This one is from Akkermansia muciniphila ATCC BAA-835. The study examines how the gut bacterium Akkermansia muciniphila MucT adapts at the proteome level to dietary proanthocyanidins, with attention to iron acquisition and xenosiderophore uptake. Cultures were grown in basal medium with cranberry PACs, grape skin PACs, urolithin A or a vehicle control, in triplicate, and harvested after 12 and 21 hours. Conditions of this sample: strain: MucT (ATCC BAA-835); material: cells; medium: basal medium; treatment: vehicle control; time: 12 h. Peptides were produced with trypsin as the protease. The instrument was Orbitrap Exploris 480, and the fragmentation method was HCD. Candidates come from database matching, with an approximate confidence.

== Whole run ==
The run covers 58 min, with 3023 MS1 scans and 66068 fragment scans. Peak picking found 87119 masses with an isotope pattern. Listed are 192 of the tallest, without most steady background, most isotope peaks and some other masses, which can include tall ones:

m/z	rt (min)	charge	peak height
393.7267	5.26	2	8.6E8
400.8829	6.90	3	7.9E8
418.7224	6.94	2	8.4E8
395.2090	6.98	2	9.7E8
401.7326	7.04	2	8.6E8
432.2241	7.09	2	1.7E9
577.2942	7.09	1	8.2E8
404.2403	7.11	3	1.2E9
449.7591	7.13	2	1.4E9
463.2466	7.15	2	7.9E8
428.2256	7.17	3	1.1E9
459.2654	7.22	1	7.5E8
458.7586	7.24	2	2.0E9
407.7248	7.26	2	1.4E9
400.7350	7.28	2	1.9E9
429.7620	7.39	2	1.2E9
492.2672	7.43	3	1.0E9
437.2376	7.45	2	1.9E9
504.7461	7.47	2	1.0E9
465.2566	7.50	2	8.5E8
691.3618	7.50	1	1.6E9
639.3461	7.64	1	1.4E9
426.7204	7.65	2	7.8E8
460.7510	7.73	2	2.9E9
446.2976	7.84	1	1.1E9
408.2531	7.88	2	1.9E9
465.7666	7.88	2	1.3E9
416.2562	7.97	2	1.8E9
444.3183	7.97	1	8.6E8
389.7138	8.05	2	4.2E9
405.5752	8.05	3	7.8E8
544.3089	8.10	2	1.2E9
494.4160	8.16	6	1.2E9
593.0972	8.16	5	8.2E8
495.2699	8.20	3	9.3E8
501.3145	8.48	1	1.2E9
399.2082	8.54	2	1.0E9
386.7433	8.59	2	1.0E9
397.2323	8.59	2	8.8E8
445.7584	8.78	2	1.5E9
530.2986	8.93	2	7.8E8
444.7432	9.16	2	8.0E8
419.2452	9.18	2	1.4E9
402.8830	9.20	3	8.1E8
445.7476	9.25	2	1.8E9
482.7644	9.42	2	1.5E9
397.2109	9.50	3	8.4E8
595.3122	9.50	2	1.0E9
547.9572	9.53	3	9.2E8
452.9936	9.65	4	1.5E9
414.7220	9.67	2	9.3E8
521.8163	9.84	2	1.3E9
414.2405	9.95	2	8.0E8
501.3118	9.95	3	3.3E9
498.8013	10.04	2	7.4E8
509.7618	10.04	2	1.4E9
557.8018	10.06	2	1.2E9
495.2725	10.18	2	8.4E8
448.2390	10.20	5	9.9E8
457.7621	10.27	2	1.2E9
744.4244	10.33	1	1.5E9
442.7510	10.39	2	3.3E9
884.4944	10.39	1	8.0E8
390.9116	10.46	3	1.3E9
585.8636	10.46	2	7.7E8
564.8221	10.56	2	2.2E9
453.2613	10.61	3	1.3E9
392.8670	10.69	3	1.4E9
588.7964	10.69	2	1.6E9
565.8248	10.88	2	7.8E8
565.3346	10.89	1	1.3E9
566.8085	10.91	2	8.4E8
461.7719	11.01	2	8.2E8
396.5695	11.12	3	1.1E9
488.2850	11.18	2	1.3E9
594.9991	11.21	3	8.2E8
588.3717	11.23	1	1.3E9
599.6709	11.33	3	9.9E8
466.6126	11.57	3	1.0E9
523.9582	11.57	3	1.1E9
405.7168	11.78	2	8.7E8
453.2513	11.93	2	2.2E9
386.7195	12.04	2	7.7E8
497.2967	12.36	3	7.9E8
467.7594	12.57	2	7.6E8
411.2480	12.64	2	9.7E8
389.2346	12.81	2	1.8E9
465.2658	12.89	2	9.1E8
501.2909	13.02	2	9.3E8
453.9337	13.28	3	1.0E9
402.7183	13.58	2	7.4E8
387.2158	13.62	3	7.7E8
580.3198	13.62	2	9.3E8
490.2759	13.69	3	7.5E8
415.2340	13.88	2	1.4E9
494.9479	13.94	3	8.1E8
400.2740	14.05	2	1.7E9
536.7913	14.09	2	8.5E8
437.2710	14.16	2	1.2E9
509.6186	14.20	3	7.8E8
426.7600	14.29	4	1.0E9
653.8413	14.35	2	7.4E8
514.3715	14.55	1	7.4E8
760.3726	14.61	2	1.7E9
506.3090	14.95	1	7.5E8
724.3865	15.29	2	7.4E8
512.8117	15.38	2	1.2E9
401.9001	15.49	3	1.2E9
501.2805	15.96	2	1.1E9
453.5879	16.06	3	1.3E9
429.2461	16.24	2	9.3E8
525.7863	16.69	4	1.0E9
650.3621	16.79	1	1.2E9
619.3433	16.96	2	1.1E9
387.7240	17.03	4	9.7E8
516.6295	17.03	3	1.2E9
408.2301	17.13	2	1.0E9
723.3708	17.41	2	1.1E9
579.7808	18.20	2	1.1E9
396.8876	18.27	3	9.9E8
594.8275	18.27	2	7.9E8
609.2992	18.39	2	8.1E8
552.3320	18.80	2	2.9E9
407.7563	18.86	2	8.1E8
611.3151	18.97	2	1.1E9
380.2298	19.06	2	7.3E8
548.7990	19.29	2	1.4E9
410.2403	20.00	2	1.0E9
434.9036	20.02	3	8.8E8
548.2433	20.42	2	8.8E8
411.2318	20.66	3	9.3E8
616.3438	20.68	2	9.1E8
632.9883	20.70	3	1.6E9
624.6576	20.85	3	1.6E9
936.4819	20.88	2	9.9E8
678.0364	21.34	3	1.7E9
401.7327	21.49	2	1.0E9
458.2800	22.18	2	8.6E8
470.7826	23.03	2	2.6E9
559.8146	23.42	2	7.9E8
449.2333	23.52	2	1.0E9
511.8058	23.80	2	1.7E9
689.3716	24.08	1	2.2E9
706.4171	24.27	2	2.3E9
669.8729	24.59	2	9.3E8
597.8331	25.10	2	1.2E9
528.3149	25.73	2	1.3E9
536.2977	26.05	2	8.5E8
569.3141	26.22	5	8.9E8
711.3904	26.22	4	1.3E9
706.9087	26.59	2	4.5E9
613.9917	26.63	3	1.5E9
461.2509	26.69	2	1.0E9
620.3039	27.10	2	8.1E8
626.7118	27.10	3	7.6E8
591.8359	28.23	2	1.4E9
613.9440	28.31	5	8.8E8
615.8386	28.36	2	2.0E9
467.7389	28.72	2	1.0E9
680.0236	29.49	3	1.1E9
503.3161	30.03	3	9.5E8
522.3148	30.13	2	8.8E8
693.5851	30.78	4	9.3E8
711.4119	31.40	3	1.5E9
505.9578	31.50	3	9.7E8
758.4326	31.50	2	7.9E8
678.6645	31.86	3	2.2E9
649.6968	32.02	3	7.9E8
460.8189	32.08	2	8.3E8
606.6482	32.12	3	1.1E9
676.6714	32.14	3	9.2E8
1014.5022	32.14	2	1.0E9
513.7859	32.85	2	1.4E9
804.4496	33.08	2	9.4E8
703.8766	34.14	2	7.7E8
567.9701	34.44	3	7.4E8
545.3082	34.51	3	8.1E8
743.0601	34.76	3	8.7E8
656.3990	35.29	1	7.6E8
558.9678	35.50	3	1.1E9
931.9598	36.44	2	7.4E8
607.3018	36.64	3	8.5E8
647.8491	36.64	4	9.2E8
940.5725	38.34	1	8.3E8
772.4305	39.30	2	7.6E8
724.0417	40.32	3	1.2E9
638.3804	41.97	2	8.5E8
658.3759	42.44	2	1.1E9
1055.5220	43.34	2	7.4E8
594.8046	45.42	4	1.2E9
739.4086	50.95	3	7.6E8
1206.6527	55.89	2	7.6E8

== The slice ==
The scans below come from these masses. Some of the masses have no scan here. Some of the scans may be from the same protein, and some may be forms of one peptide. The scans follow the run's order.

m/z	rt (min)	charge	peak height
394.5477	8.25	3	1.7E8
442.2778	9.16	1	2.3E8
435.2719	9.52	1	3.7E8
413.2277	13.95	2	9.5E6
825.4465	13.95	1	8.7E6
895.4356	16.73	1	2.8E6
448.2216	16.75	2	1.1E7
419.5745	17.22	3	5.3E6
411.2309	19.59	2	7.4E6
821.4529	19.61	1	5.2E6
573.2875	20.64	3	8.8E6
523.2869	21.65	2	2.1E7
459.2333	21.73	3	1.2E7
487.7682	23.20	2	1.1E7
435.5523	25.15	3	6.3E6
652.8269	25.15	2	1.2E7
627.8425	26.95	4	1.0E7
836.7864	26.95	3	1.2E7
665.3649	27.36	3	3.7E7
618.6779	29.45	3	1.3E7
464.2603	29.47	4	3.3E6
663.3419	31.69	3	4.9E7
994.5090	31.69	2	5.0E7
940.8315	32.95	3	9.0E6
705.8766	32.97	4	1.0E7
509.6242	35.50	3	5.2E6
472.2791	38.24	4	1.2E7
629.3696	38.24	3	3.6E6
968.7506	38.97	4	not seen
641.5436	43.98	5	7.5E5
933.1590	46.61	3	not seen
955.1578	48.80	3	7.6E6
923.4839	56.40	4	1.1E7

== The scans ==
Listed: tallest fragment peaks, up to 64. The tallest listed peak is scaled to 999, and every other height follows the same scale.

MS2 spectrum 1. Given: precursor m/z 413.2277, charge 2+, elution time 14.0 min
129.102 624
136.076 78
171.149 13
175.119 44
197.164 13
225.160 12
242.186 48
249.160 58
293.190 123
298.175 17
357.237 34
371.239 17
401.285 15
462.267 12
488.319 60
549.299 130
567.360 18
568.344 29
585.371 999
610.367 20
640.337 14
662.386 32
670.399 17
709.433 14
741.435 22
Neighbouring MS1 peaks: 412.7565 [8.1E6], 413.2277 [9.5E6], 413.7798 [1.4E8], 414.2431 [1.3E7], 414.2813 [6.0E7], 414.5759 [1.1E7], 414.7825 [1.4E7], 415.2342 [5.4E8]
Likeliest peptide: YLSSSIR (90%)
Fragment ions: 175.119 is y1 | 462.267 is y4 | 549.299 is y5 | 662.386 is y6 | 249.160 is a2 | 136.076 is imm(Y)
Probably co-isolated: VVVRPASVVAGNKPVR, 4+, precursor 412.76. Ions: 371.239 is y3 | 670.399 is y6 | 709.433 is b7 | 741.435 is y7

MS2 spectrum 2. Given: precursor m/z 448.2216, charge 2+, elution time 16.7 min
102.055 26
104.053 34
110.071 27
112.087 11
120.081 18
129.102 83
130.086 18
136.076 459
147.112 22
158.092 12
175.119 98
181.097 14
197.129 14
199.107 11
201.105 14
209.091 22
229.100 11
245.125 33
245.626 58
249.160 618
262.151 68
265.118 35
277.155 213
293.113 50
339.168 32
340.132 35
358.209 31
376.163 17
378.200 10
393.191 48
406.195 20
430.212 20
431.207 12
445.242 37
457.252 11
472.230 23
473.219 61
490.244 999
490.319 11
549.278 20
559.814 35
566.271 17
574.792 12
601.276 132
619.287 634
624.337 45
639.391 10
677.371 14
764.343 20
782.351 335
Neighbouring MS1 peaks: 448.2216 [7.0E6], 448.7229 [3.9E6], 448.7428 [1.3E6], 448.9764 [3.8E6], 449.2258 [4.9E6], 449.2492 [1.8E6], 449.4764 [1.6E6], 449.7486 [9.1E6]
Likeliest peptide: LYEPMSR (99%)
Fragment ions: 175.119 is y1 | 262.151 is y2 | 393.191 is y3 | 490.244 is y4 | 245.626 is y4++ | 619.287 is y5 | 782.351 is y6 | 277.155 is b2 | 406.195 is b3 | 158.092 is y1-NH3 | 245.125 is y2-NH3 | 376.163 is y3-NH3 | 472.230 is y4-H2O | 473.219 is y4-NH3 | 601.276 is y5-H2O | 764.343 is y6-H2O | 249.160 is a2 | 378.200 is a3 | 201.105 is int. PM-CO | 229.100 is int. PM | 265.118 is int. YE-CO | 293.113 is int. YE | 102.055 is imm(E) | 104.053 is imm(M) | 112.087 is imm(R-NH3) | 136.076 is imm(Y)

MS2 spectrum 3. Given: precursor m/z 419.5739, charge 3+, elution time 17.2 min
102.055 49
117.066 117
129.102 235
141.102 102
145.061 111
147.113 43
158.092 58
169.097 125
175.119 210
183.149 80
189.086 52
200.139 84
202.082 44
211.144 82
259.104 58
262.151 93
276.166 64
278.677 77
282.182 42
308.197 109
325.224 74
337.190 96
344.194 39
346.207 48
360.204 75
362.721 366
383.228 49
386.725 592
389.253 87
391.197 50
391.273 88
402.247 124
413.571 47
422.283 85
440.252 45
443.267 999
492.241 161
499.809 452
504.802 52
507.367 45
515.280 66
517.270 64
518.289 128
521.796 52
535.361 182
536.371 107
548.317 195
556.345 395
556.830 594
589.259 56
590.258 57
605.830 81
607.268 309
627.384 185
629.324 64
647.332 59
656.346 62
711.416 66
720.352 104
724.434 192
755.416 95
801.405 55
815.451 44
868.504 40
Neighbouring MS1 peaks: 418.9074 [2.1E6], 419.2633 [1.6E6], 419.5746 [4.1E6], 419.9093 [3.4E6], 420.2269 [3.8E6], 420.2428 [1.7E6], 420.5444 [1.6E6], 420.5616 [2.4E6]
Likeliest peptide: GSNIIVRDGGLR (99%)
Fragment ions: 175.119 is y1 | 402.247 is y4 | 517.270 is y5 | 337.190 is y6++ | 386.725 is y7++ | 443.267 is y8++ | 499.809 is y9++ | 556.830 is y10++ | 145.061 is b2 | 259.104 is b3 | 158.092 is y1-NH3 | 656.346 is y6-NH3 | 755.416 is y7-NH3 | 868.504 is y8-NH3 | 548.317 is y10-NH3++ | 117.066 is a2 | 413.571 is p-H2O+++ | 202.082 is int. SN
Probably co-isolated: DTKLGPEEITR, 3+, precursor 420.23. Ions: 276.166 is y2 | 389.253 is y3 | 515.280 is b5 | 647.332 is y5 | 801.405 is y7

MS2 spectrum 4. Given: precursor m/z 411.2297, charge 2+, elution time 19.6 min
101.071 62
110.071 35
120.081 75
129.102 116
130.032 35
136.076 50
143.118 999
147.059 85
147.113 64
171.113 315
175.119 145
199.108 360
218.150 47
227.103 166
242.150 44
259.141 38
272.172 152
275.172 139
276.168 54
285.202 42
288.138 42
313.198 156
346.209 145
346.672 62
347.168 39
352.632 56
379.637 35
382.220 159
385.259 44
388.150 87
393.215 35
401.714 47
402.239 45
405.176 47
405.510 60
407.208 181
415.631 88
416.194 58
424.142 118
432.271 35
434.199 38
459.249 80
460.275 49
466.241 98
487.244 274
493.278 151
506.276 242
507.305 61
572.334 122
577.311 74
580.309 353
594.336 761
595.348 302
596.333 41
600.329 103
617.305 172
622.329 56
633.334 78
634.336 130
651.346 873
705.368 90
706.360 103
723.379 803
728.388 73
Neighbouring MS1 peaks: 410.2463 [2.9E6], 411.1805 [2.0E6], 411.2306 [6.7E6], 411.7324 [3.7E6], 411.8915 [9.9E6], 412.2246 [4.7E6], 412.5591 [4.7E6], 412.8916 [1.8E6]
Likeliest peptide: GLASFAGAK (99%)
Fragment ions: 147.113 is y1 | 218.150 is y2 | 275.172 is y3 | 346.209 is y4 | 493.278 is y5 | 580.309 is y6 | 651.346 is y7 | 171.113 is b2 | 242.150 is b3 | 129.102 is y1-H2O | 633.334 is y7-H2O | 143.118 is a2 | 120.081 is imm(F)

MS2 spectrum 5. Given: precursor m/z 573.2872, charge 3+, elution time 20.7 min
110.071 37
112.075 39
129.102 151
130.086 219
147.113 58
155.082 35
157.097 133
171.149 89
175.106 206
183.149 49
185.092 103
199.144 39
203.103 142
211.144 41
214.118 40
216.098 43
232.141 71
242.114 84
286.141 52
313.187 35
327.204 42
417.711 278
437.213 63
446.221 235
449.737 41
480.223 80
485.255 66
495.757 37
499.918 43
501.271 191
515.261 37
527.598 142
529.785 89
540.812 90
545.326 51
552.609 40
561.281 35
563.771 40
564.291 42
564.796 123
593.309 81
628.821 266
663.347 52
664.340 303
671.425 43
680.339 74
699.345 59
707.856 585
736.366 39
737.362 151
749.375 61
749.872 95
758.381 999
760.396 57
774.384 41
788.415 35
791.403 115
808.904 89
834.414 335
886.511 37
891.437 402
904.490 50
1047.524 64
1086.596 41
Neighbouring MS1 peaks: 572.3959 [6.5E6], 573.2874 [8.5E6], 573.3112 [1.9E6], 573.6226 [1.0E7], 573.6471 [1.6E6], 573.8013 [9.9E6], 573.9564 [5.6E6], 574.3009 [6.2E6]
Likeliest peptide: TTTSALC(pam)AHLMREGR (70%); or another sequence or form (30%)
Fragment ions: 232.141 is y2 | 449.737 is y7++ | 485.255 is y8++ | 628.821 is y10++ | 664.340 is y11++ | 707.856 is y12++ | 758.381 is y13++ | 808.904 is y14++ | 203.103 is b2 | 563.771 is y9-NH3++ | 699.345 is y12-NH3++ | 749.375 is y13-H2O++ | 749.872 is y13-NH3++ | 185.092 is b2-H2O | 286.141 is b3-H2O | 175.106 is a2 | 110.071 is imm(H)

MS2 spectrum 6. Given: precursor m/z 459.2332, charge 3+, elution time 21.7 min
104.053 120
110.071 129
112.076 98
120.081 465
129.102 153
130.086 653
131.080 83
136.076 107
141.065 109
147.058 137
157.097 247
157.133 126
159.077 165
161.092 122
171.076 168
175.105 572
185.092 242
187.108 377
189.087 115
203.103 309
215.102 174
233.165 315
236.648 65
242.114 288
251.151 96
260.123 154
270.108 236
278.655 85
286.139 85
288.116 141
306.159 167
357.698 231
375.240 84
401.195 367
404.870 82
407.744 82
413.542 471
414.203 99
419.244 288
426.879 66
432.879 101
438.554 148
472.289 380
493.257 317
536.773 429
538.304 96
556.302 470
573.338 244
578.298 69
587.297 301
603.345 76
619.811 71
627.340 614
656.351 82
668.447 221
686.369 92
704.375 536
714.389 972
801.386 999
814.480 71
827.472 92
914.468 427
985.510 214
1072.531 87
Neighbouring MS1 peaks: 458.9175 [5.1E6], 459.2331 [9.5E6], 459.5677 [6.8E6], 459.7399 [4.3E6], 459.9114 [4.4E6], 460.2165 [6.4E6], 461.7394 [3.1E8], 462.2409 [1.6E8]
Likeliest peptide: TTTSALC(pam)AHLMR (90%)
Fragment ions: 306.159 is y2 | 419.244 is y3 | 556.302 is y4 | 278.655 is y4++ | 627.340 is y5 | 801.386 is y6 | 401.195 is y6++ | 914.468 is y7 | 985.510 is y8 | 493.257 is y8++ | 1072.531 is y9 | 536.773 is y9++ | 587.297 is y10++ | 203.103 is b2 | 185.092 is b2-H2O | 286.139 is b3-H2O | 175.105 is a2 | 131.080 is int. SA-CO | 141.065 is int. SA-H2O | 159.077 is int. SA | 161.092 is int. TS-CO | 171.076 is int. TS-H2O | 189.087 is int. TS | 242.114 is int. TSA-H2O | 251.151 is int. HL | 260.123 is int. TSA | 104.053 is imm(M) | 110.071 is imm(H)

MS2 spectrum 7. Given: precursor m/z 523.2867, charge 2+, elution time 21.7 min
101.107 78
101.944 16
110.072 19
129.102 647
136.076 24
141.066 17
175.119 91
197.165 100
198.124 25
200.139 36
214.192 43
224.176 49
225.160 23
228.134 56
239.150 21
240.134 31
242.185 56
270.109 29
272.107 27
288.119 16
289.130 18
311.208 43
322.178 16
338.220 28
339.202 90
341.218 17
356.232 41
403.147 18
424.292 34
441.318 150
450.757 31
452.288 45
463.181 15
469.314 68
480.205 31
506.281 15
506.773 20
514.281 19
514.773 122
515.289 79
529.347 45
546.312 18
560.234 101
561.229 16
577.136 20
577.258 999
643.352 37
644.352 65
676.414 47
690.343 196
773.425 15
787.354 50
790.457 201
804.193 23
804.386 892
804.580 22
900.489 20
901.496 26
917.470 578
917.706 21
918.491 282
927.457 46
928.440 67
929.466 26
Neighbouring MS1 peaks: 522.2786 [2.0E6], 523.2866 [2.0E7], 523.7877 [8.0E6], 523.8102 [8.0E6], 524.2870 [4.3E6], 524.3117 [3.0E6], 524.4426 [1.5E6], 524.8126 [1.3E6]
Likeliest peptide: KLNIPC(pam)MR (70%); or another sequence or form (30%)
Fragment ions: 175.119 is y1 | 480.205 is y3 | 577.258 is y4 | 289.130 is y4++ | 690.343 is y5 | 804.386 is y6 | 917.470 is y7 | 242.185 is b2 | 356.232 is b3 | 469.314 is b4 | 463.181 is y3-NH3 | 560.234 is y4-NH3 | 787.354 is y6-NH3 | 224.176 is b2-H2O | 225.160 is b2-NH3 | 338.220 is b3-H2O | 339.202 is b3-NH3 | 452.288 is b4-NH3 | 101.107 is a1 | 214.192 is a2 | 441.318 is a4 | 514.281 is p-H2O++ | 514.773 is p-NH3++ | 200.139 is int. LN-CO | 228.134 is int. LN | 272.107 is int. PC(pam) | 341.218 is int. LNI | 403.147 is int. PC(pam)M

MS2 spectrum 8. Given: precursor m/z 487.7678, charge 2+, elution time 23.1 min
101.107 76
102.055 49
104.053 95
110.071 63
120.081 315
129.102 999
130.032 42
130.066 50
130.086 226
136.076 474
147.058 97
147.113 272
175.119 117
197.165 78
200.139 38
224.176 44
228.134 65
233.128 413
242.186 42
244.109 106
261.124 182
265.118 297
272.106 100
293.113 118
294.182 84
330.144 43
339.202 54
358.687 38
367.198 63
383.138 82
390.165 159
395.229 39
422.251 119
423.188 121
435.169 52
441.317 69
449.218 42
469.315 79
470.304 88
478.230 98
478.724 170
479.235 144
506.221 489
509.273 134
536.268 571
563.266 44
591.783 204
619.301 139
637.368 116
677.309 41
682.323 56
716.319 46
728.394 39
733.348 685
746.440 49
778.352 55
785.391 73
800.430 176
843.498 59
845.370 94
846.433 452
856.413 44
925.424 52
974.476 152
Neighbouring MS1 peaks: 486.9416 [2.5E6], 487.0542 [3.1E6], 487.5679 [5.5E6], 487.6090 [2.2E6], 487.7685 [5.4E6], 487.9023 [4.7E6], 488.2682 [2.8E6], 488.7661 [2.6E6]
Likeliest peptide: KLNIPCMR (99%)
Fragment ions: 175.119 is y1 | 506.221 is y4 | 619.301 is y5 | 733.348 is y6 | 846.433 is y7 | 242.186 is b2 | 469.315 is b4 | 716.319 is y6-NH3 | 224.176 is b2-H2O | 339.202 is b3-NH3 | 101.107 is a1 | 441.317 is a4 | 104.053 is imm(M)

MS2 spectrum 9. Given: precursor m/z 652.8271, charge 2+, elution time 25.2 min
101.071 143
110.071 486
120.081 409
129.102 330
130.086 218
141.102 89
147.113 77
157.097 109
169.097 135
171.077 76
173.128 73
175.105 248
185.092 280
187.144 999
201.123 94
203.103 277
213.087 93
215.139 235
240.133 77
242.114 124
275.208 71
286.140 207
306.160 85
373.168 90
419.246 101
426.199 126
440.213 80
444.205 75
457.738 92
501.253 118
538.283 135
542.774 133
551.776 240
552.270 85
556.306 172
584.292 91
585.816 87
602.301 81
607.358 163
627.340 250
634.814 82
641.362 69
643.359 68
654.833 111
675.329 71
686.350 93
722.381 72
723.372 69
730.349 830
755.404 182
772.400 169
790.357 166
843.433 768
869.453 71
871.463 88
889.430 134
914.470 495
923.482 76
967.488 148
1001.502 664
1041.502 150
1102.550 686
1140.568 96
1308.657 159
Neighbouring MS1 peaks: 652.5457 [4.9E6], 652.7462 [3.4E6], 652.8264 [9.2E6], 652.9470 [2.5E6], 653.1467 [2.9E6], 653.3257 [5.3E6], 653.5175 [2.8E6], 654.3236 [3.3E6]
Relative to scan 6, the neutral mass is about 71.04 Da lighter. Shared peaks include scan 6's b2, y2, y3, y4 and y5. Moved by the same mass, divided by the ion's charge: scan 6's y6 to 730.349, y7 to 843.433, y8 to 914.470, y8++ to 457.738, y9 to 1001.502.
Likeliest peptide: TTTSALCAHLMR (99%)
Fragment ions: 306.160 is y2 | 419.246 is y3 | 556.306 is y4 | 627.340 is y5 | 730.349 is y6 | 843.433 is y7 | 914.470 is y8 | 457.738 is y8++ | 1001.502 is y9 | 501.253 is y9++ | 1102.550 is y10 | 551.776 is y10++ | 602.301 is y11++ | 203.103 is b2 | 542.774 is y10-H2O++ | 185.092 is b2-H2O | 286.140 is b3-H2O | 373.168 is b4-H2O | 444.205 is b5-H2O | 110.071 is imm(H)
Probably co-isolated: TLVESRVDGKNNVTVTVHPAVGDFDGFQKK, 5+, precursor 652.34. Ions: 147.113 is y1 | 215.139 is b2 | 275.208 is y2 | 607.358 is y5 | 722.381 is y6 | 869.453 is y7 | 1041.502 is y9 | 1140.568 is y10 | 1308.657 is y12

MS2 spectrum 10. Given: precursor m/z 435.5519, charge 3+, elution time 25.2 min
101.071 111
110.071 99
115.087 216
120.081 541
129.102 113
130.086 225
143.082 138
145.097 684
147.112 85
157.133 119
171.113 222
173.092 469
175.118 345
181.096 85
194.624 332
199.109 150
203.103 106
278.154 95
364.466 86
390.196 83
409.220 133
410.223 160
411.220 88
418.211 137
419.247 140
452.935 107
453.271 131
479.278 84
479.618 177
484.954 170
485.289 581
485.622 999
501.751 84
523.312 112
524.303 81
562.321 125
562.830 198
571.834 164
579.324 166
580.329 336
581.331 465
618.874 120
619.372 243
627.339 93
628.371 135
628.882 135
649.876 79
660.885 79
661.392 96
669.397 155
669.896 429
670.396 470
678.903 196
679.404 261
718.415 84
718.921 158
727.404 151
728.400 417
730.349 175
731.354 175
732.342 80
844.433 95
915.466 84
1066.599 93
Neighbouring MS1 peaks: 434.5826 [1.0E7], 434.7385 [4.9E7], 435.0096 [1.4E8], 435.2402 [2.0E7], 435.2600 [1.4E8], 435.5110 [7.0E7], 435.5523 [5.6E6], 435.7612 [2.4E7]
The same neutral mass as scan 9, at another charge and at about the same time. Recurring here: scan 9's b2, y3, y5 and y6.
Likeliest peptide: TTTSALCAHLMR (90%)
Fragment ions: 175.118 is y1 | 419.247 is y3 | 627.339 is y5 | 730.349 is y6 | 203.103 is b2 | 110.071 is imm(H)

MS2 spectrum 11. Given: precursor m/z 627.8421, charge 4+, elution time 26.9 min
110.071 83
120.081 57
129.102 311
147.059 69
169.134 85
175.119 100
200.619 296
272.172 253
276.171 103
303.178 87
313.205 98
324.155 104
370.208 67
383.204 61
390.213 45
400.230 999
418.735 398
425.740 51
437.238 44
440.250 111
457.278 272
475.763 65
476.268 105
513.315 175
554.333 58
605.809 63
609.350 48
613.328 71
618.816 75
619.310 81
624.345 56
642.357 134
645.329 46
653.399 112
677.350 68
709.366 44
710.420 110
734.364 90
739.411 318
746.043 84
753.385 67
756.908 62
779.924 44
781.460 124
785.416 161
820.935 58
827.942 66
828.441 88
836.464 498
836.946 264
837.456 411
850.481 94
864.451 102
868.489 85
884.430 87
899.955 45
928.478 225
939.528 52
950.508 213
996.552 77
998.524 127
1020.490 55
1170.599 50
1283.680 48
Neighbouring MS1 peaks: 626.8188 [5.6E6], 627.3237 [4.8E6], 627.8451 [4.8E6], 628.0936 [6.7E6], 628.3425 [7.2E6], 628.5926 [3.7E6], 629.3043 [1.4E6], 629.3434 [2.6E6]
Likeliest peptide: KLSQPVGASAGC(pam)IFKNPPEIPAGR (90%)
Fragment ions: 175.119 is y1 | 303.178 is y3 | 400.230 is y4 | 200.619 is y4++ | 513.315 is y5 | 642.357 is y6 | 739.411 is y7 | 370.208 is y7++ | 836.464 is y8 | 418.735 is y8++ | 950.508 is y9 | 756.908 is y13++ | 785.416 is y14++ | 820.935 is y15++ | 864.451 is y16++ | 928.478 is y18++ | 457.278 is b4 | 554.333 is b5 | 653.399 is b6 | 710.420 is b7 | 781.460 is b8 | 868.489 is b9 | 939.528 is b10 | 996.552 is b11 | 1170.599 is b12 | 1283.680 is b13 | 779.924 is b15++ | 836.946 is b16++ | 998.524 is b19++ | 383.204 is y4-NH3 | 624.345 is y6-H2O | 440.250 is b4-NH3 | 850.481 is b9-H2O | 425.740 is b9-H2O++ | 827.942 is b16-H2O++ | 828.441 is b16-NH3++ | 276.171 is int. FK | 324.155 is int. PPE | 390.213 is int. FKN | 437.238 is int. PPEI | 120.081 is imm(F)

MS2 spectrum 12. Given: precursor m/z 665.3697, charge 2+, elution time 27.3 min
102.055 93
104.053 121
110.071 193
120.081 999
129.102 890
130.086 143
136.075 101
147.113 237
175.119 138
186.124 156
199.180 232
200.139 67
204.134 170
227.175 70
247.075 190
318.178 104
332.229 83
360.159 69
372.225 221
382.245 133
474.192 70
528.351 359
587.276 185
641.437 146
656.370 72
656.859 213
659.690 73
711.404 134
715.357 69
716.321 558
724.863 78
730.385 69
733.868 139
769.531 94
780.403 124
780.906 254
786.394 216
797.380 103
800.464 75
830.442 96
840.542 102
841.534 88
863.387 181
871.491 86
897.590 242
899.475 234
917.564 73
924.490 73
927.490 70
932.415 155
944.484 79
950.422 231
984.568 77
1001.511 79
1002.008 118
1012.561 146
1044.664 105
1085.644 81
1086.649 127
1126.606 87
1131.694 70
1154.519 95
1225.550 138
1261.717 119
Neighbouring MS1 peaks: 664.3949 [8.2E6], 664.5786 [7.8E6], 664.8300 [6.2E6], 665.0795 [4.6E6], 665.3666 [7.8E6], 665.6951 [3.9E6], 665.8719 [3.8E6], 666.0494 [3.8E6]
Likeliest peptide: RAEC(pam)LAAILNGK (65%); or another sequence or form (35%)
Fragment ions: 147.113 is y1 | 204.134 is y2 | 318.178 is y3 | 715.357 is b6 | 786.394 is b7 | 899.475 is b8 | 1012.561 is b9 | 1126.606 is b10 | 129.102 is y1-H2O | 130.086 is y1-NH3 | 186.124 is y2-H2O | 984.568 is a9 | 656.370 is p-H2O++ | 656.859 is p-NH3++ | 102.055 is imm(E)

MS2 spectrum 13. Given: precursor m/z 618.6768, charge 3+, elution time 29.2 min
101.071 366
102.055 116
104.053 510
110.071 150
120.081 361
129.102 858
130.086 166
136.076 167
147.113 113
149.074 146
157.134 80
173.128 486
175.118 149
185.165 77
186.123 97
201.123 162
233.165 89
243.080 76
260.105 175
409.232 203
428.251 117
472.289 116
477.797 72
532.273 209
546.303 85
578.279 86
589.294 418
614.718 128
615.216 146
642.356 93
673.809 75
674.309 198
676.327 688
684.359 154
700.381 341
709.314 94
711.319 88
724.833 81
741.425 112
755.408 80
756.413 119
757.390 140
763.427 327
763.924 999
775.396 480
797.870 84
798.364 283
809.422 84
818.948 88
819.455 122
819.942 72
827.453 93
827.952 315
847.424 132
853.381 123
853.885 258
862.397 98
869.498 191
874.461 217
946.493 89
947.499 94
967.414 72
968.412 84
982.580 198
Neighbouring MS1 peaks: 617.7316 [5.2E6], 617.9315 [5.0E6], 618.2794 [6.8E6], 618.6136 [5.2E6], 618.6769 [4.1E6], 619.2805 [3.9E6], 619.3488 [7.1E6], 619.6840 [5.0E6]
Likeliest peptide: SLQPNRLVVYFQPHR (99%)
Fragment ions: 175.118 is y1 | 409.232 is y3 | 684.359 is y5 | 847.424 is y6 | 946.493 is y7 | 763.427 is y12++ | 827.453 is y13++ | 201.123 is b2 | 818.948 is y13-NH3++ | 173.128 is a2 | 101.071 is imm(Q) | 110.071 is imm(H) | 120.081 is imm(F) | 136.076 is imm(Y) | 819.455 is y13-NH3++ isotope | 947.499 is y7 isotope

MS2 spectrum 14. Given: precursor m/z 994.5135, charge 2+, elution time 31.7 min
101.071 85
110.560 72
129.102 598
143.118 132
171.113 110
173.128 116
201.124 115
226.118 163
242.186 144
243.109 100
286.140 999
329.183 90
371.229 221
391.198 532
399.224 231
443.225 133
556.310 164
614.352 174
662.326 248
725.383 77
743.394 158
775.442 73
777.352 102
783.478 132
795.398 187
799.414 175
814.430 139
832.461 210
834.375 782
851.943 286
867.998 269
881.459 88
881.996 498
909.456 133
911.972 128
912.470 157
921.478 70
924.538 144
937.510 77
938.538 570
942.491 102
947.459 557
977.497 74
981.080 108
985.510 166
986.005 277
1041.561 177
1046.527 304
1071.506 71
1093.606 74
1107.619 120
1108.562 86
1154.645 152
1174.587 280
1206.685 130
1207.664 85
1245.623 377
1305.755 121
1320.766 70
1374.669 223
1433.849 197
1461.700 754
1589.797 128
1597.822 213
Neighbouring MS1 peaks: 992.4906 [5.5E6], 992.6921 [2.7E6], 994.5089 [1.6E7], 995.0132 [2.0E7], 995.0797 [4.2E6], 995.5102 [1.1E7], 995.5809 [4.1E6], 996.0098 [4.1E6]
Likeliest peptide: GIDLKSEAQVIGDRDPQF (99%)
Fragment ions: 391.198 is y3 | 662.326 is y5 | 777.352 is y6 | 834.375 is y7 | 947.459 is y8 | 1046.527 is y9 | 1174.587 is y10 | 1245.623 is y11 | 1374.669 is y12 | 1461.700 is y13 | 1589.797 is y14 | 795.398 is y14++ | 851.943 is y15++ | 909.456 is y16++ | 171.113 is b2 | 286.140 is b3 | 399.224 is b4 | 614.352 is b6 | 743.394 is b7 | 814.430 is b8 | 942.491 is b9 | 1041.561 is b10 | 1154.645 is b11 | 1597.822 is b15 | 799.414 is b15++ | 911.972 is b17++ | 725.383 is b7-H2O | 143.118 is a2 | 371.229 is a4 | 985.510 is p-H2O++ | 226.118 is int. PQ | 242.186 is int. LK | 101.071 is imm(Q) | 912.470 is b17++ isotope | 986.005 is p-H2O++ isotope

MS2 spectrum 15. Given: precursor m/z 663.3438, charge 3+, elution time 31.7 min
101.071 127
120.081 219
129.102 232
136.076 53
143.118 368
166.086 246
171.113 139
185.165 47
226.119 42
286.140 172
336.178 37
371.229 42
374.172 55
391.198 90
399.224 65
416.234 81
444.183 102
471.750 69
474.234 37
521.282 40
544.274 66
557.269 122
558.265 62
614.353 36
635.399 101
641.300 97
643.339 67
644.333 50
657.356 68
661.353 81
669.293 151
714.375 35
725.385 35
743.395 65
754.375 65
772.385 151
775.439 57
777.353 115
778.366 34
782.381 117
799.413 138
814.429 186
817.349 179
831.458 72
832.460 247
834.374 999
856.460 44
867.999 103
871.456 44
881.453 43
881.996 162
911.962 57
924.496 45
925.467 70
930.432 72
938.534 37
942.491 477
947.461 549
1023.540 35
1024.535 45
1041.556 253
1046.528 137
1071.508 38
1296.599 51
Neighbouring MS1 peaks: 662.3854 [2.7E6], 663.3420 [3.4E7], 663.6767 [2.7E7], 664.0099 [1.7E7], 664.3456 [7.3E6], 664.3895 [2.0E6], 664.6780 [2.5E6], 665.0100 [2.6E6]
Same neutral mass as scan 14, in a different charge state and at about the same time. The peaks in common include that scan's b10, b15++, b17++, y3, y6, y7, y8 and y9.
Likeliest peptide: GIDLKSEAQVIGDRDPQF (99%)
Fragment ions: 166.086 is y1 | 391.198 is y3 | 777.353 is y6 | 834.374 is y7 | 947.461 is y8 | 474.234 is y8++ | 1046.528 is y9 | 644.333 is y17+++ | 171.113 is b2 | 286.140 is b3 | 399.224 is b4 | 614.353 is b6 | 743.395 is b7 | 814.429 is b8 | 942.491 is b9 | 471.750 is b9++ | 1041.556 is b10 | 521.282 is b10++ | 799.413 is b15++ | 911.962 is b17++ | 374.172 is y3-NH3 | 817.349 is y7-NH3 | 930.432 is y8-NH3 | 725.385 is b7-H2O | 925.467 is b9-NH3 | 1023.540 is b10-H2O | 1024.535 is b10-NH3 | 143.118 is a2 | 371.229 is a4 | 226.119 is int. PQ | 444.183 is int. GDRD | 101.071 is imm(Q) | 120.081 is imm(F)

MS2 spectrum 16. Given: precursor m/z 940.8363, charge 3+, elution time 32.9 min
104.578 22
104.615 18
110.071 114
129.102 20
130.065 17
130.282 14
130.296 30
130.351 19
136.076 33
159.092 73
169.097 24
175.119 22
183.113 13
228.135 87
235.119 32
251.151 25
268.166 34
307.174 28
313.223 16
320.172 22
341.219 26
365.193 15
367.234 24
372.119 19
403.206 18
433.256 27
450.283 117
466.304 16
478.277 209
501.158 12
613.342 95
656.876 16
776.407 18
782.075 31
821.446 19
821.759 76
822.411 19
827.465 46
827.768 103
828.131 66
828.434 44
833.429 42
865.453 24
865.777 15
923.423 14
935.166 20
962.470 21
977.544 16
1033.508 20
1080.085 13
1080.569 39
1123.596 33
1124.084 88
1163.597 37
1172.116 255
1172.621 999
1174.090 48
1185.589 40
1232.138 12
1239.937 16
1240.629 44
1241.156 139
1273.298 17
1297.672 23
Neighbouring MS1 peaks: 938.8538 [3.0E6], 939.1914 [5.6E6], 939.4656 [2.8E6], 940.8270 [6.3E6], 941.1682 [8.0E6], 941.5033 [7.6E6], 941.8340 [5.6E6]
Likeliest peptide: GAVIHPSGGEFDVLEIQGNRLTAGAGVR (90%)
Fragment ions: 175.119 is y1 | 656.876 is y13++ | 1172.116 is y23++ | 1240.629 is y24++ | 228.135 is b3 | 341.219 is b4 | 478.277 is b5 | 776.407 is b9 | 613.342 is y7-H2O | 307.174 is y7-H2O++ | 1163.597 is y23-NH3++ | 313.223 is a4 | 450.283 is a5 | 235.119 is int. HP | 251.151 is int. IH | 110.071 is imm(H)

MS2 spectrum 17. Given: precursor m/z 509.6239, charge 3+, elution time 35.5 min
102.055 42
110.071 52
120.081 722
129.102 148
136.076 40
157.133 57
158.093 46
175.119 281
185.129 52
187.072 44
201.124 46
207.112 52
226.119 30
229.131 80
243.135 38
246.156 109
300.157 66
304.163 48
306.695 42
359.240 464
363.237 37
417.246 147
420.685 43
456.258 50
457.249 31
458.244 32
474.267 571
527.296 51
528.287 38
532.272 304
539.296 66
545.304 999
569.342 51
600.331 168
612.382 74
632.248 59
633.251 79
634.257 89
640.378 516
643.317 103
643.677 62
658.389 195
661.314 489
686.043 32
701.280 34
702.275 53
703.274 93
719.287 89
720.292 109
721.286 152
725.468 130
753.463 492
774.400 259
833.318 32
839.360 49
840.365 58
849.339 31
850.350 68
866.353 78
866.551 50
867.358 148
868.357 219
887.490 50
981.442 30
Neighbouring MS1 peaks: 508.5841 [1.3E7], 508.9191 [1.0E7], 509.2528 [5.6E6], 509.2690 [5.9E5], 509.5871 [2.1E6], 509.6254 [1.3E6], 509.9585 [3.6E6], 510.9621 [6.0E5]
Likeliest peptide: IARDLALLEDLER (99%)
Fragment ions: 175.119 is y1 | 304.163 is y2 | 417.246 is y3 | 532.272 is y4 | 661.314 is y5 | 774.400 is y6 | 887.490 is y7 | 185.129 is b2 | 456.258 is b4 | 569.342 is b5 | 640.378 is b6 | 753.463 is b7 | 866.551 is b8 | 158.093 is y1-NH3 | 527.296 is y9-H2O++ | 157.133 is a2 | 612.382 is a6 | 725.468 is a7 | 300.157 is int. DLA | 102.055 is imm(E)

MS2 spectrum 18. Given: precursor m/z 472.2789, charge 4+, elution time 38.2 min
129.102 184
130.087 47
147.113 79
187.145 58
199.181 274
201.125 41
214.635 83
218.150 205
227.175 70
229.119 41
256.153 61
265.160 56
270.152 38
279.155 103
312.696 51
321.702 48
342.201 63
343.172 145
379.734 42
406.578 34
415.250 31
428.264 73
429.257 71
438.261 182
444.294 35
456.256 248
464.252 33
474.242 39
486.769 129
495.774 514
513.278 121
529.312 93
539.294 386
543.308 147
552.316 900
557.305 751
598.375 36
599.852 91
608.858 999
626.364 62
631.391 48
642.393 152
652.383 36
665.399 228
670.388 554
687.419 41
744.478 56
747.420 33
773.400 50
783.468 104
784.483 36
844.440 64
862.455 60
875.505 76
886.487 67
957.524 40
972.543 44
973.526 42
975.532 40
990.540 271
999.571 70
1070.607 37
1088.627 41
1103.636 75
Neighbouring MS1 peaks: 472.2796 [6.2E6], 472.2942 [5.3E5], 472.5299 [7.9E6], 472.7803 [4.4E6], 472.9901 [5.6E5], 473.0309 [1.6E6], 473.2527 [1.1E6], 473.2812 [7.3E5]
Likeliest peptide: ARDITILIDMIRKEAK (99%)
Fragment ions: 147.113 is y1 | 218.150 is y2 | 631.391 is y5 | 744.478 is y6 | 875.505 is y7 | 438.261 is y7++ | 990.540 is y8 | 495.774 is y8++ | 552.316 is y9++ | 608.858 is y10++ | 665.399 is y11++ | 343.172 is b3 | 456.256 is b4 | 557.305 is b5 | 279.155 is b5++ | 670.388 is b6 | 783.468 is b7 | 129.102 is y1-H2O | 130.087 is y1-NH3 | 201.125 is y2-NH3 | 429.257 is y7-H2O++ | 486.769 is y8-H2O++ | 543.308 is y9-H2O++ | 599.852 is y10-H2O++ | 539.294 is b5-H2O | 270.152 is b5-H2O++ | 652.383 is b6-H2O | 428.264 is a4 | 529.312 is a5 | 642.393 is a6 | 199.181 is int. IL-CO | 227.175 is int. IL | 229.119 is int. DI | 342.201 is int. LID

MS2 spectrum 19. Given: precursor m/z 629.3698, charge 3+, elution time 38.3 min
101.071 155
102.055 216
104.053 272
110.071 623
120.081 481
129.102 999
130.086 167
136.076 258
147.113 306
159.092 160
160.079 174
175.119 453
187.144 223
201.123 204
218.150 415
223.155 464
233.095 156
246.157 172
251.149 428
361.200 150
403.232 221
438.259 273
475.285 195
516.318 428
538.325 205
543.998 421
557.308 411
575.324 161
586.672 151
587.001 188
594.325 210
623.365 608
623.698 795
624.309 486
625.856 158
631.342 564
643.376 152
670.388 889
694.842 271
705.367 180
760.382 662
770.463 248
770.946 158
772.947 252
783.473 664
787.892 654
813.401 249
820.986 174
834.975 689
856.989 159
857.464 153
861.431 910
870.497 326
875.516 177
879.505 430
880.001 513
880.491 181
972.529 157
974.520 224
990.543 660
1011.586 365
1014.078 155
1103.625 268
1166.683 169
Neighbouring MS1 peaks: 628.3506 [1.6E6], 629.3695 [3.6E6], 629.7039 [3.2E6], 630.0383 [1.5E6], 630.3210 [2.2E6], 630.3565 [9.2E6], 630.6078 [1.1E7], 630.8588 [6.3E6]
Same neutral mass as scan 18, at another charge and at about the same time. Recurring here: scan 18's b5, b6, b7, y1, y2, y7, y7++ and y8.
Likeliest peptide: ARDITILIDMIRKEAK (99%)
Fragment ions: 147.113 is y1 | 218.150 is y2 | 475.285 is y4 | 875.516 is y7 | 438.259 is y7++ | 990.543 is y8 | 1103.625 is y9 | 557.308 is b5 | 670.388 is b6 | 783.473 is b7 | 1011.586 is b9 | 770.463 is b13++ | 834.975 is b14++ | 870.497 is b15++ | 129.102 is y1-H2O | 130.086 is y1-NH3 | 201.123 is y2-NH3 | 972.529 is y8-H2O | 623.365 is p-H2O+++ | 623.698 is p-NH3+++ | 102.055 is imm(E) | 104.053 is imm(M)
Probably co-isolated: HIQLTLSRPKLEQLTEDLLDR, 4+, precursor 630.36. Ions: 175.119 is y1 | 251.149 is b2 | 403.232 is y3 | 516.318 is y4 | 631.342 is y5 | 760.382 is y6 | 861.431 is y7 | 974.520 is y8

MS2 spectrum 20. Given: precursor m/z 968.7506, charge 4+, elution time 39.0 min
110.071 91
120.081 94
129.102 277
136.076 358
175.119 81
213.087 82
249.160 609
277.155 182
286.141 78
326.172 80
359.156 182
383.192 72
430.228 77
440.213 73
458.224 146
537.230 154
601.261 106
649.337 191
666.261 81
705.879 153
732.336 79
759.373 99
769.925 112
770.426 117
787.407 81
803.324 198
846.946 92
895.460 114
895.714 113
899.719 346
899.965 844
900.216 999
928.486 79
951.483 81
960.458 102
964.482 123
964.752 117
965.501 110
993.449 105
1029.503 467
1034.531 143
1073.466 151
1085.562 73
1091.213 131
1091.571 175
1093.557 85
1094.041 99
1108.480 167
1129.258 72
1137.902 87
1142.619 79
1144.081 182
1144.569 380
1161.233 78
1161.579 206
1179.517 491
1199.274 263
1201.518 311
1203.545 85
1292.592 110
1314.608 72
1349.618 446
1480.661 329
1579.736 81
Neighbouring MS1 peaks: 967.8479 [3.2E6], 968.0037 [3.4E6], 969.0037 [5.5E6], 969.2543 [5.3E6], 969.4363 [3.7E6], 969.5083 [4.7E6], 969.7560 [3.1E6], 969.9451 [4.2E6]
Likeliest peptide: YLPDLGIAHHTIGNALKPGDLFLTLGAGNVHEC(pam)GMR (35%); or another sequence or form (65%)
Fragment ions: 175.119 is y1 | 537.230 is y4 | 666.261 is y5 | 803.324 is y6 | 1073.466 is y9 | 1201.518 is y11 | 601.261 is y11++ | 1314.608 is y12 | 1029.503 is y19++ | 1093.557 is y20++ | 1199.274 is y34+++ | 277.155 is b2 | 787.407 is b15++ | 249.160 is a2 | 964.482 is p-NH3++++ | 286.141 is int. DLG | 326.172 is int. LPD | 383.192 is int. PDLG | 110.071 is imm(H) | 120.081 is imm(F) | 136.076 is imm(Y)

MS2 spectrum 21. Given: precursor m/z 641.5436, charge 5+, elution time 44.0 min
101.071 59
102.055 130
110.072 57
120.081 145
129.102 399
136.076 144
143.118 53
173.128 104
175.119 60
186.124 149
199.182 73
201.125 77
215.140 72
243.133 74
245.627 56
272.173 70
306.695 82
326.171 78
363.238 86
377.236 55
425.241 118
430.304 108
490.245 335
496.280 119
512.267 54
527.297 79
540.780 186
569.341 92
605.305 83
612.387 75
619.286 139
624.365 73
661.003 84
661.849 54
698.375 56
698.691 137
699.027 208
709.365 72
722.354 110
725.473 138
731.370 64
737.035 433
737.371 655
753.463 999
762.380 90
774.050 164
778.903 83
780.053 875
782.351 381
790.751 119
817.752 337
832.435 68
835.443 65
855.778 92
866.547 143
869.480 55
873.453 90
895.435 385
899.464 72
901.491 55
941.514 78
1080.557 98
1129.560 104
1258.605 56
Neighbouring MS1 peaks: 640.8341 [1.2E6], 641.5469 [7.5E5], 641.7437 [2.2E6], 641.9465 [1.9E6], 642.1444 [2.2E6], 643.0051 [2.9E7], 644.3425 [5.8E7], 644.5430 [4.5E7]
Relative to scan 17, the neutral mass is about 1676.83 Da heavier. Recurring here: scan 17's b5, b7, b8 and y1.
Likeliest peptide: IARDLALLEDLERTAGGSLEGKLYEPMSR (99%)
Fragment ions: 175.119 is y1 | 490.245 is y4 | 245.627 is y4++ | 619.286 is y5 | 782.351 is y6 | 895.435 is y7 | 512.267 is y8++ | 1080.557 is y9 | 540.780 is y9++ | 605.305 is y10++ | 661.849 is y11++ | 762.380 is y14++ | 661.003 is y18+++ | 698.691 is y19+++ | 737.035 is y20+++ | 780.053 is y21+++ | 817.752 is y22+++ | 569.341 is b5 | 753.463 is b7 | 377.236 is b7++ | 866.547 is b8 | 869.480 is b16++ | 941.514 is b18++ | 725.473 is a7 | 173.128 is int. SL-CO | 186.124 is int. GK | 201.125 is int. SL | 215.140 is int. LE-CO | 243.133 is int. LE | 102.055 is imm(E) | 136.076 is imm(Y) | 699.027 is y19+++ isotope | 737.371 is y20+++ isotope

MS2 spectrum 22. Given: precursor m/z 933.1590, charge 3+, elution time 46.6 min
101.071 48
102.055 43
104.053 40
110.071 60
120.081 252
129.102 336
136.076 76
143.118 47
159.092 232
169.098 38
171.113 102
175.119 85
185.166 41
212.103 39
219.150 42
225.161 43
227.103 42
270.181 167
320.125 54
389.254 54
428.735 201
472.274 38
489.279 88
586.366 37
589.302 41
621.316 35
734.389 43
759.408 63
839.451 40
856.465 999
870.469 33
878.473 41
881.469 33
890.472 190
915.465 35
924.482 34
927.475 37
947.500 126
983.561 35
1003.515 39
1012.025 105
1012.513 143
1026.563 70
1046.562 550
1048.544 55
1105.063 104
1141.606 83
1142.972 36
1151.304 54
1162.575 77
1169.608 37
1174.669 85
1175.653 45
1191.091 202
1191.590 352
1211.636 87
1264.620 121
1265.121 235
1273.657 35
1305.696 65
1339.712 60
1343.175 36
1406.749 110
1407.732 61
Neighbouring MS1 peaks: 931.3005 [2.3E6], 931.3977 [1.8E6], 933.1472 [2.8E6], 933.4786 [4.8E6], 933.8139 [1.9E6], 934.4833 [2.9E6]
Likeliest peptide: LVSTAVQNGLGGLEWMDGIPGNVGGSLR (90%)
Fragment ions: 175.119 is y1 | 489.279 is y5 | 759.408 is y8 | 856.465 is y9 | 428.735 is y9++ | 1026.563 is y11 | 1141.606 is y12 | 472.274 is b5 | 870.469 is b9 | 983.561 is b10 | 1339.712 is b14 | 839.451 is y9-NH3 | 1105.063 is y22-H2O++ | 185.166 is a2 | 927.475 is p-NH3+++ | 101.071 is imm(Q) | 102.055 is imm(E) | 104.053 is imm(M) | 159.092 is imm(W)
Probably co-isolated: LGVFGDWENPYLTMKPAYEANILR, 3+, precursor 933.15. Ions: 171.113 is b2 | 270.181 is b3 | 586.366 is y5 | 589.302 is b6 | 878.473 is y7 | 1046.562 is y9 | 1305.696 is y11 | 1406.749 is y12

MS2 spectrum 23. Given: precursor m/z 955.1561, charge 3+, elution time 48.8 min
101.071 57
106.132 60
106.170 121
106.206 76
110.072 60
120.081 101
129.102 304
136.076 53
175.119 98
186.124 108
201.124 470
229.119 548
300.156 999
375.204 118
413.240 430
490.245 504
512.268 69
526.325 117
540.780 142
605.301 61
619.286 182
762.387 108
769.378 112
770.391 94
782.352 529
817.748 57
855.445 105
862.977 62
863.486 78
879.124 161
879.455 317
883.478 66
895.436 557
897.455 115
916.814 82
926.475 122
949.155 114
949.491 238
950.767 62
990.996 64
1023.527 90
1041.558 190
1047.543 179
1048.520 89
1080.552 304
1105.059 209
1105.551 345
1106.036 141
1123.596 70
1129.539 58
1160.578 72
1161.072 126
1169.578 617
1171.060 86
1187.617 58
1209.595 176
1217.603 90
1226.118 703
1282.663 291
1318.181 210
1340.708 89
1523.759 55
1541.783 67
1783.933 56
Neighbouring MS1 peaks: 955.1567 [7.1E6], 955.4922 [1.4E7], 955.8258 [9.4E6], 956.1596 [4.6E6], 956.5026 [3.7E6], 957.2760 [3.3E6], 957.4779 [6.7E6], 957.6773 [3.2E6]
Compared with scan 21, the neutral mass is about 340.24 Da lighter. Recurring here: scan 21's y5, y6, y7, y8++, y9, y9++, y10++ and y14++. Shifted by that mass: that scan's b8 to 526.325 (b5 here).
Likeliest peptide: DLALLEDLERTAGGSLEGKLYEPMSR (99%)
Fragment ions: 175.119 is y1 | 490.245 is y4 | 619.286 is y5 | 782.352 is y6 | 895.436 is y7 | 1023.527 is y8 | 512.268 is y8++ | 1080.552 is y9 | 540.780 is y9++ | 1209.595 is y10 | 605.301 is y10++ | 1523.759 is y14 | 762.387 is y14++ | 926.475 is y17++ | 990.996 is y18++ | 1047.543 is y19++ | 1105.059 is y20++ | 1169.578 is y21++ | 1226.118 is y22++ | 1282.663 is y23++ | 855.445 is y23+++ | 1318.181 is y24++ | 879.124 is y24+++ | 916.814 is y25+++ | 229.119 is b2 | 300.156 is b3 | 413.240 is b4 | 526.325 is b5 | 770.391 is b7 | 883.478 is b8 | 1340.708 is b12 | 1541.783 is b15 | 1041.558 is b20++ | 1187.617 is b22++ | 1160.578 is y21-H2O++ | 1217.603 is y22-NH3++ | 201.124 is a2 | 949.155 is p-H2O+++ | 186.124 is int. GK | 136.076 is imm(Y) | 879.455 is y24+++ isotope | 949.491 is p-H2O+++ isotope | 1105.551 is y20++ isotope | 1161.072 is y21-H2O++ isotope

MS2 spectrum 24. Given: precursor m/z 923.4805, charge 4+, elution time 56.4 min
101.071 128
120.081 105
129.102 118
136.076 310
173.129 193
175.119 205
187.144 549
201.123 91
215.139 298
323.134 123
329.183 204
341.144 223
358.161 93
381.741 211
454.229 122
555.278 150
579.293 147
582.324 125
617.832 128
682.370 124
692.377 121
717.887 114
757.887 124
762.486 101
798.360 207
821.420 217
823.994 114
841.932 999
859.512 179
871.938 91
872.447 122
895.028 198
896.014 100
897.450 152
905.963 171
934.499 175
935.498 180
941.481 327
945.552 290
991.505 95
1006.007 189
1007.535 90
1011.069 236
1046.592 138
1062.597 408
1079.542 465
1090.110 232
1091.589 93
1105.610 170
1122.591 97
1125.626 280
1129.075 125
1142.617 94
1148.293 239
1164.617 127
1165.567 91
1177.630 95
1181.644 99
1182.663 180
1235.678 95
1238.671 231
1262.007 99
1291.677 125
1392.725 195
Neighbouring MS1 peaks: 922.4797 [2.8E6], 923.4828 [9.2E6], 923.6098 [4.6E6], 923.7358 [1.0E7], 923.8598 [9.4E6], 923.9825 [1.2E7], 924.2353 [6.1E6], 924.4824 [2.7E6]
Likeliest peptide: SIPDLVHNFVLQAVFEAQPAPAEEMERLLEAAR (90%)
Fragment ions: 175.119 is y1 | 757.887 is y13++ | 841.932 is y15++ | 905.963 is y16++ | 941.481 is y17++ | 1006.007 is y18++ | 1079.542 is y19++ | 1129.075 is y20++ | 201.123 is b2 | 1122.591 is b10 | 1235.678 is b11 | 682.370 is b12++ | 717.887 is b13++ | 897.450 is y16-NH3++ | 1164.617 is b22-NH3++ | 173.129 is a2 | 101.071 is imm(Q) | 120.081 is imm(F)

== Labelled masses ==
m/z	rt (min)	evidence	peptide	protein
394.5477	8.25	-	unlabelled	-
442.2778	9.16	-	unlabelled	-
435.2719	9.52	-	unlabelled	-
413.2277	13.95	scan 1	YLSSSIR	murB
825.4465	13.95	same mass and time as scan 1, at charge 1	YLSSSIR	murB
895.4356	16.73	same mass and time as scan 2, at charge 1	LYEPMSR	murB
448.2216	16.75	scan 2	LYEPMSR	murB
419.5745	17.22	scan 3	GSNIIVRDGGLR	murB
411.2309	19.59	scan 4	GLASFAGAK	murB
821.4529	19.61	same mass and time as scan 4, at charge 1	GLASFAGAK	murB
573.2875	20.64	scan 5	TTTSALC(pam)AHLMREGR (uncertain)	murB, if the peptide is right
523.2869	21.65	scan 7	KLNIPC(pam)MR (uncertain)	murB, if the peptide is right
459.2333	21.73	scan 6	TTTSALC(pam)AHLMR	murB
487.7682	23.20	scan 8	KLNIPCMR	murB
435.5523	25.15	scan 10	TTTSALCAHLMR	murB
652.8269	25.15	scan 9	TTTSALCAHLMR	murB
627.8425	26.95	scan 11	KLSQPVGASAGC(pam)IFKNPPEIPAGR	murB
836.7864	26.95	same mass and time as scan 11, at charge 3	KLSQPVGASAGC(pam)IFKNPPEIPAGR	murB
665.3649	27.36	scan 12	RAEC(pam)LAAILNGK (uncertain)	murB, if the peptide is right
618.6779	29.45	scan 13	SLQPNRLVVYFQPHR	murB
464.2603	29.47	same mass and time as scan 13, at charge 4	SLQPNRLVVYFQPHR	murB
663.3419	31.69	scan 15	GIDLKSEAQVIGDRDPQF	murB
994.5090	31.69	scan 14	GIDLKSEAQVIGDRDPQF	murB
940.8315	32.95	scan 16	GAVIHPSGGEFDVLEIQGNRLTAGAGVR	murB
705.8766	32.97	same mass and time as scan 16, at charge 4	GAVIHPSGGEFDVLEIQGNRLTAGAGVR	murB
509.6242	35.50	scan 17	IARDLALLEDLER	murB
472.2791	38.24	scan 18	ARDITILIDMIRKEAK	murB
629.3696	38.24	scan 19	ARDITILIDMIRKEAK	murB
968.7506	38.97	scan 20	YLPDLGIAHHTIGNALKPGDLFLTLGAGNVHEC(pam)GMR (only a guess)	murB, if the peptide is right
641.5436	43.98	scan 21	IARDLALLEDLERTAGGSLEGKLYEPMSR	murB
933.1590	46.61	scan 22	LVSTAVQNGLGGLEWMDGIPGNVGGSLR	murB
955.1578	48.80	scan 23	DLALLEDLERTAGGSLEGKLYEPMSR	murB
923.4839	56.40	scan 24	SIPDLVHNFVLQAVFEAQPAPAEEMERLLEAAR	murB

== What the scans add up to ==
- Scans 1, 2, 3, 4, 6, 8, 9, 10, 11, 13, 14, 15, 16, 17, 18, 19, 21, 22, 23 and 24: 16 peptides of Multifunctional fusion protein (murB, B2UPW2). These scans cover residues 96-103, 127-138, 309-317, 324-330, 351-365, 457-485, 527-566, 570-597, 637-669, 673-696, 729-744 and 748-765 of its 765 residues. Scans 5, 7, 12 and 20 may belong here too.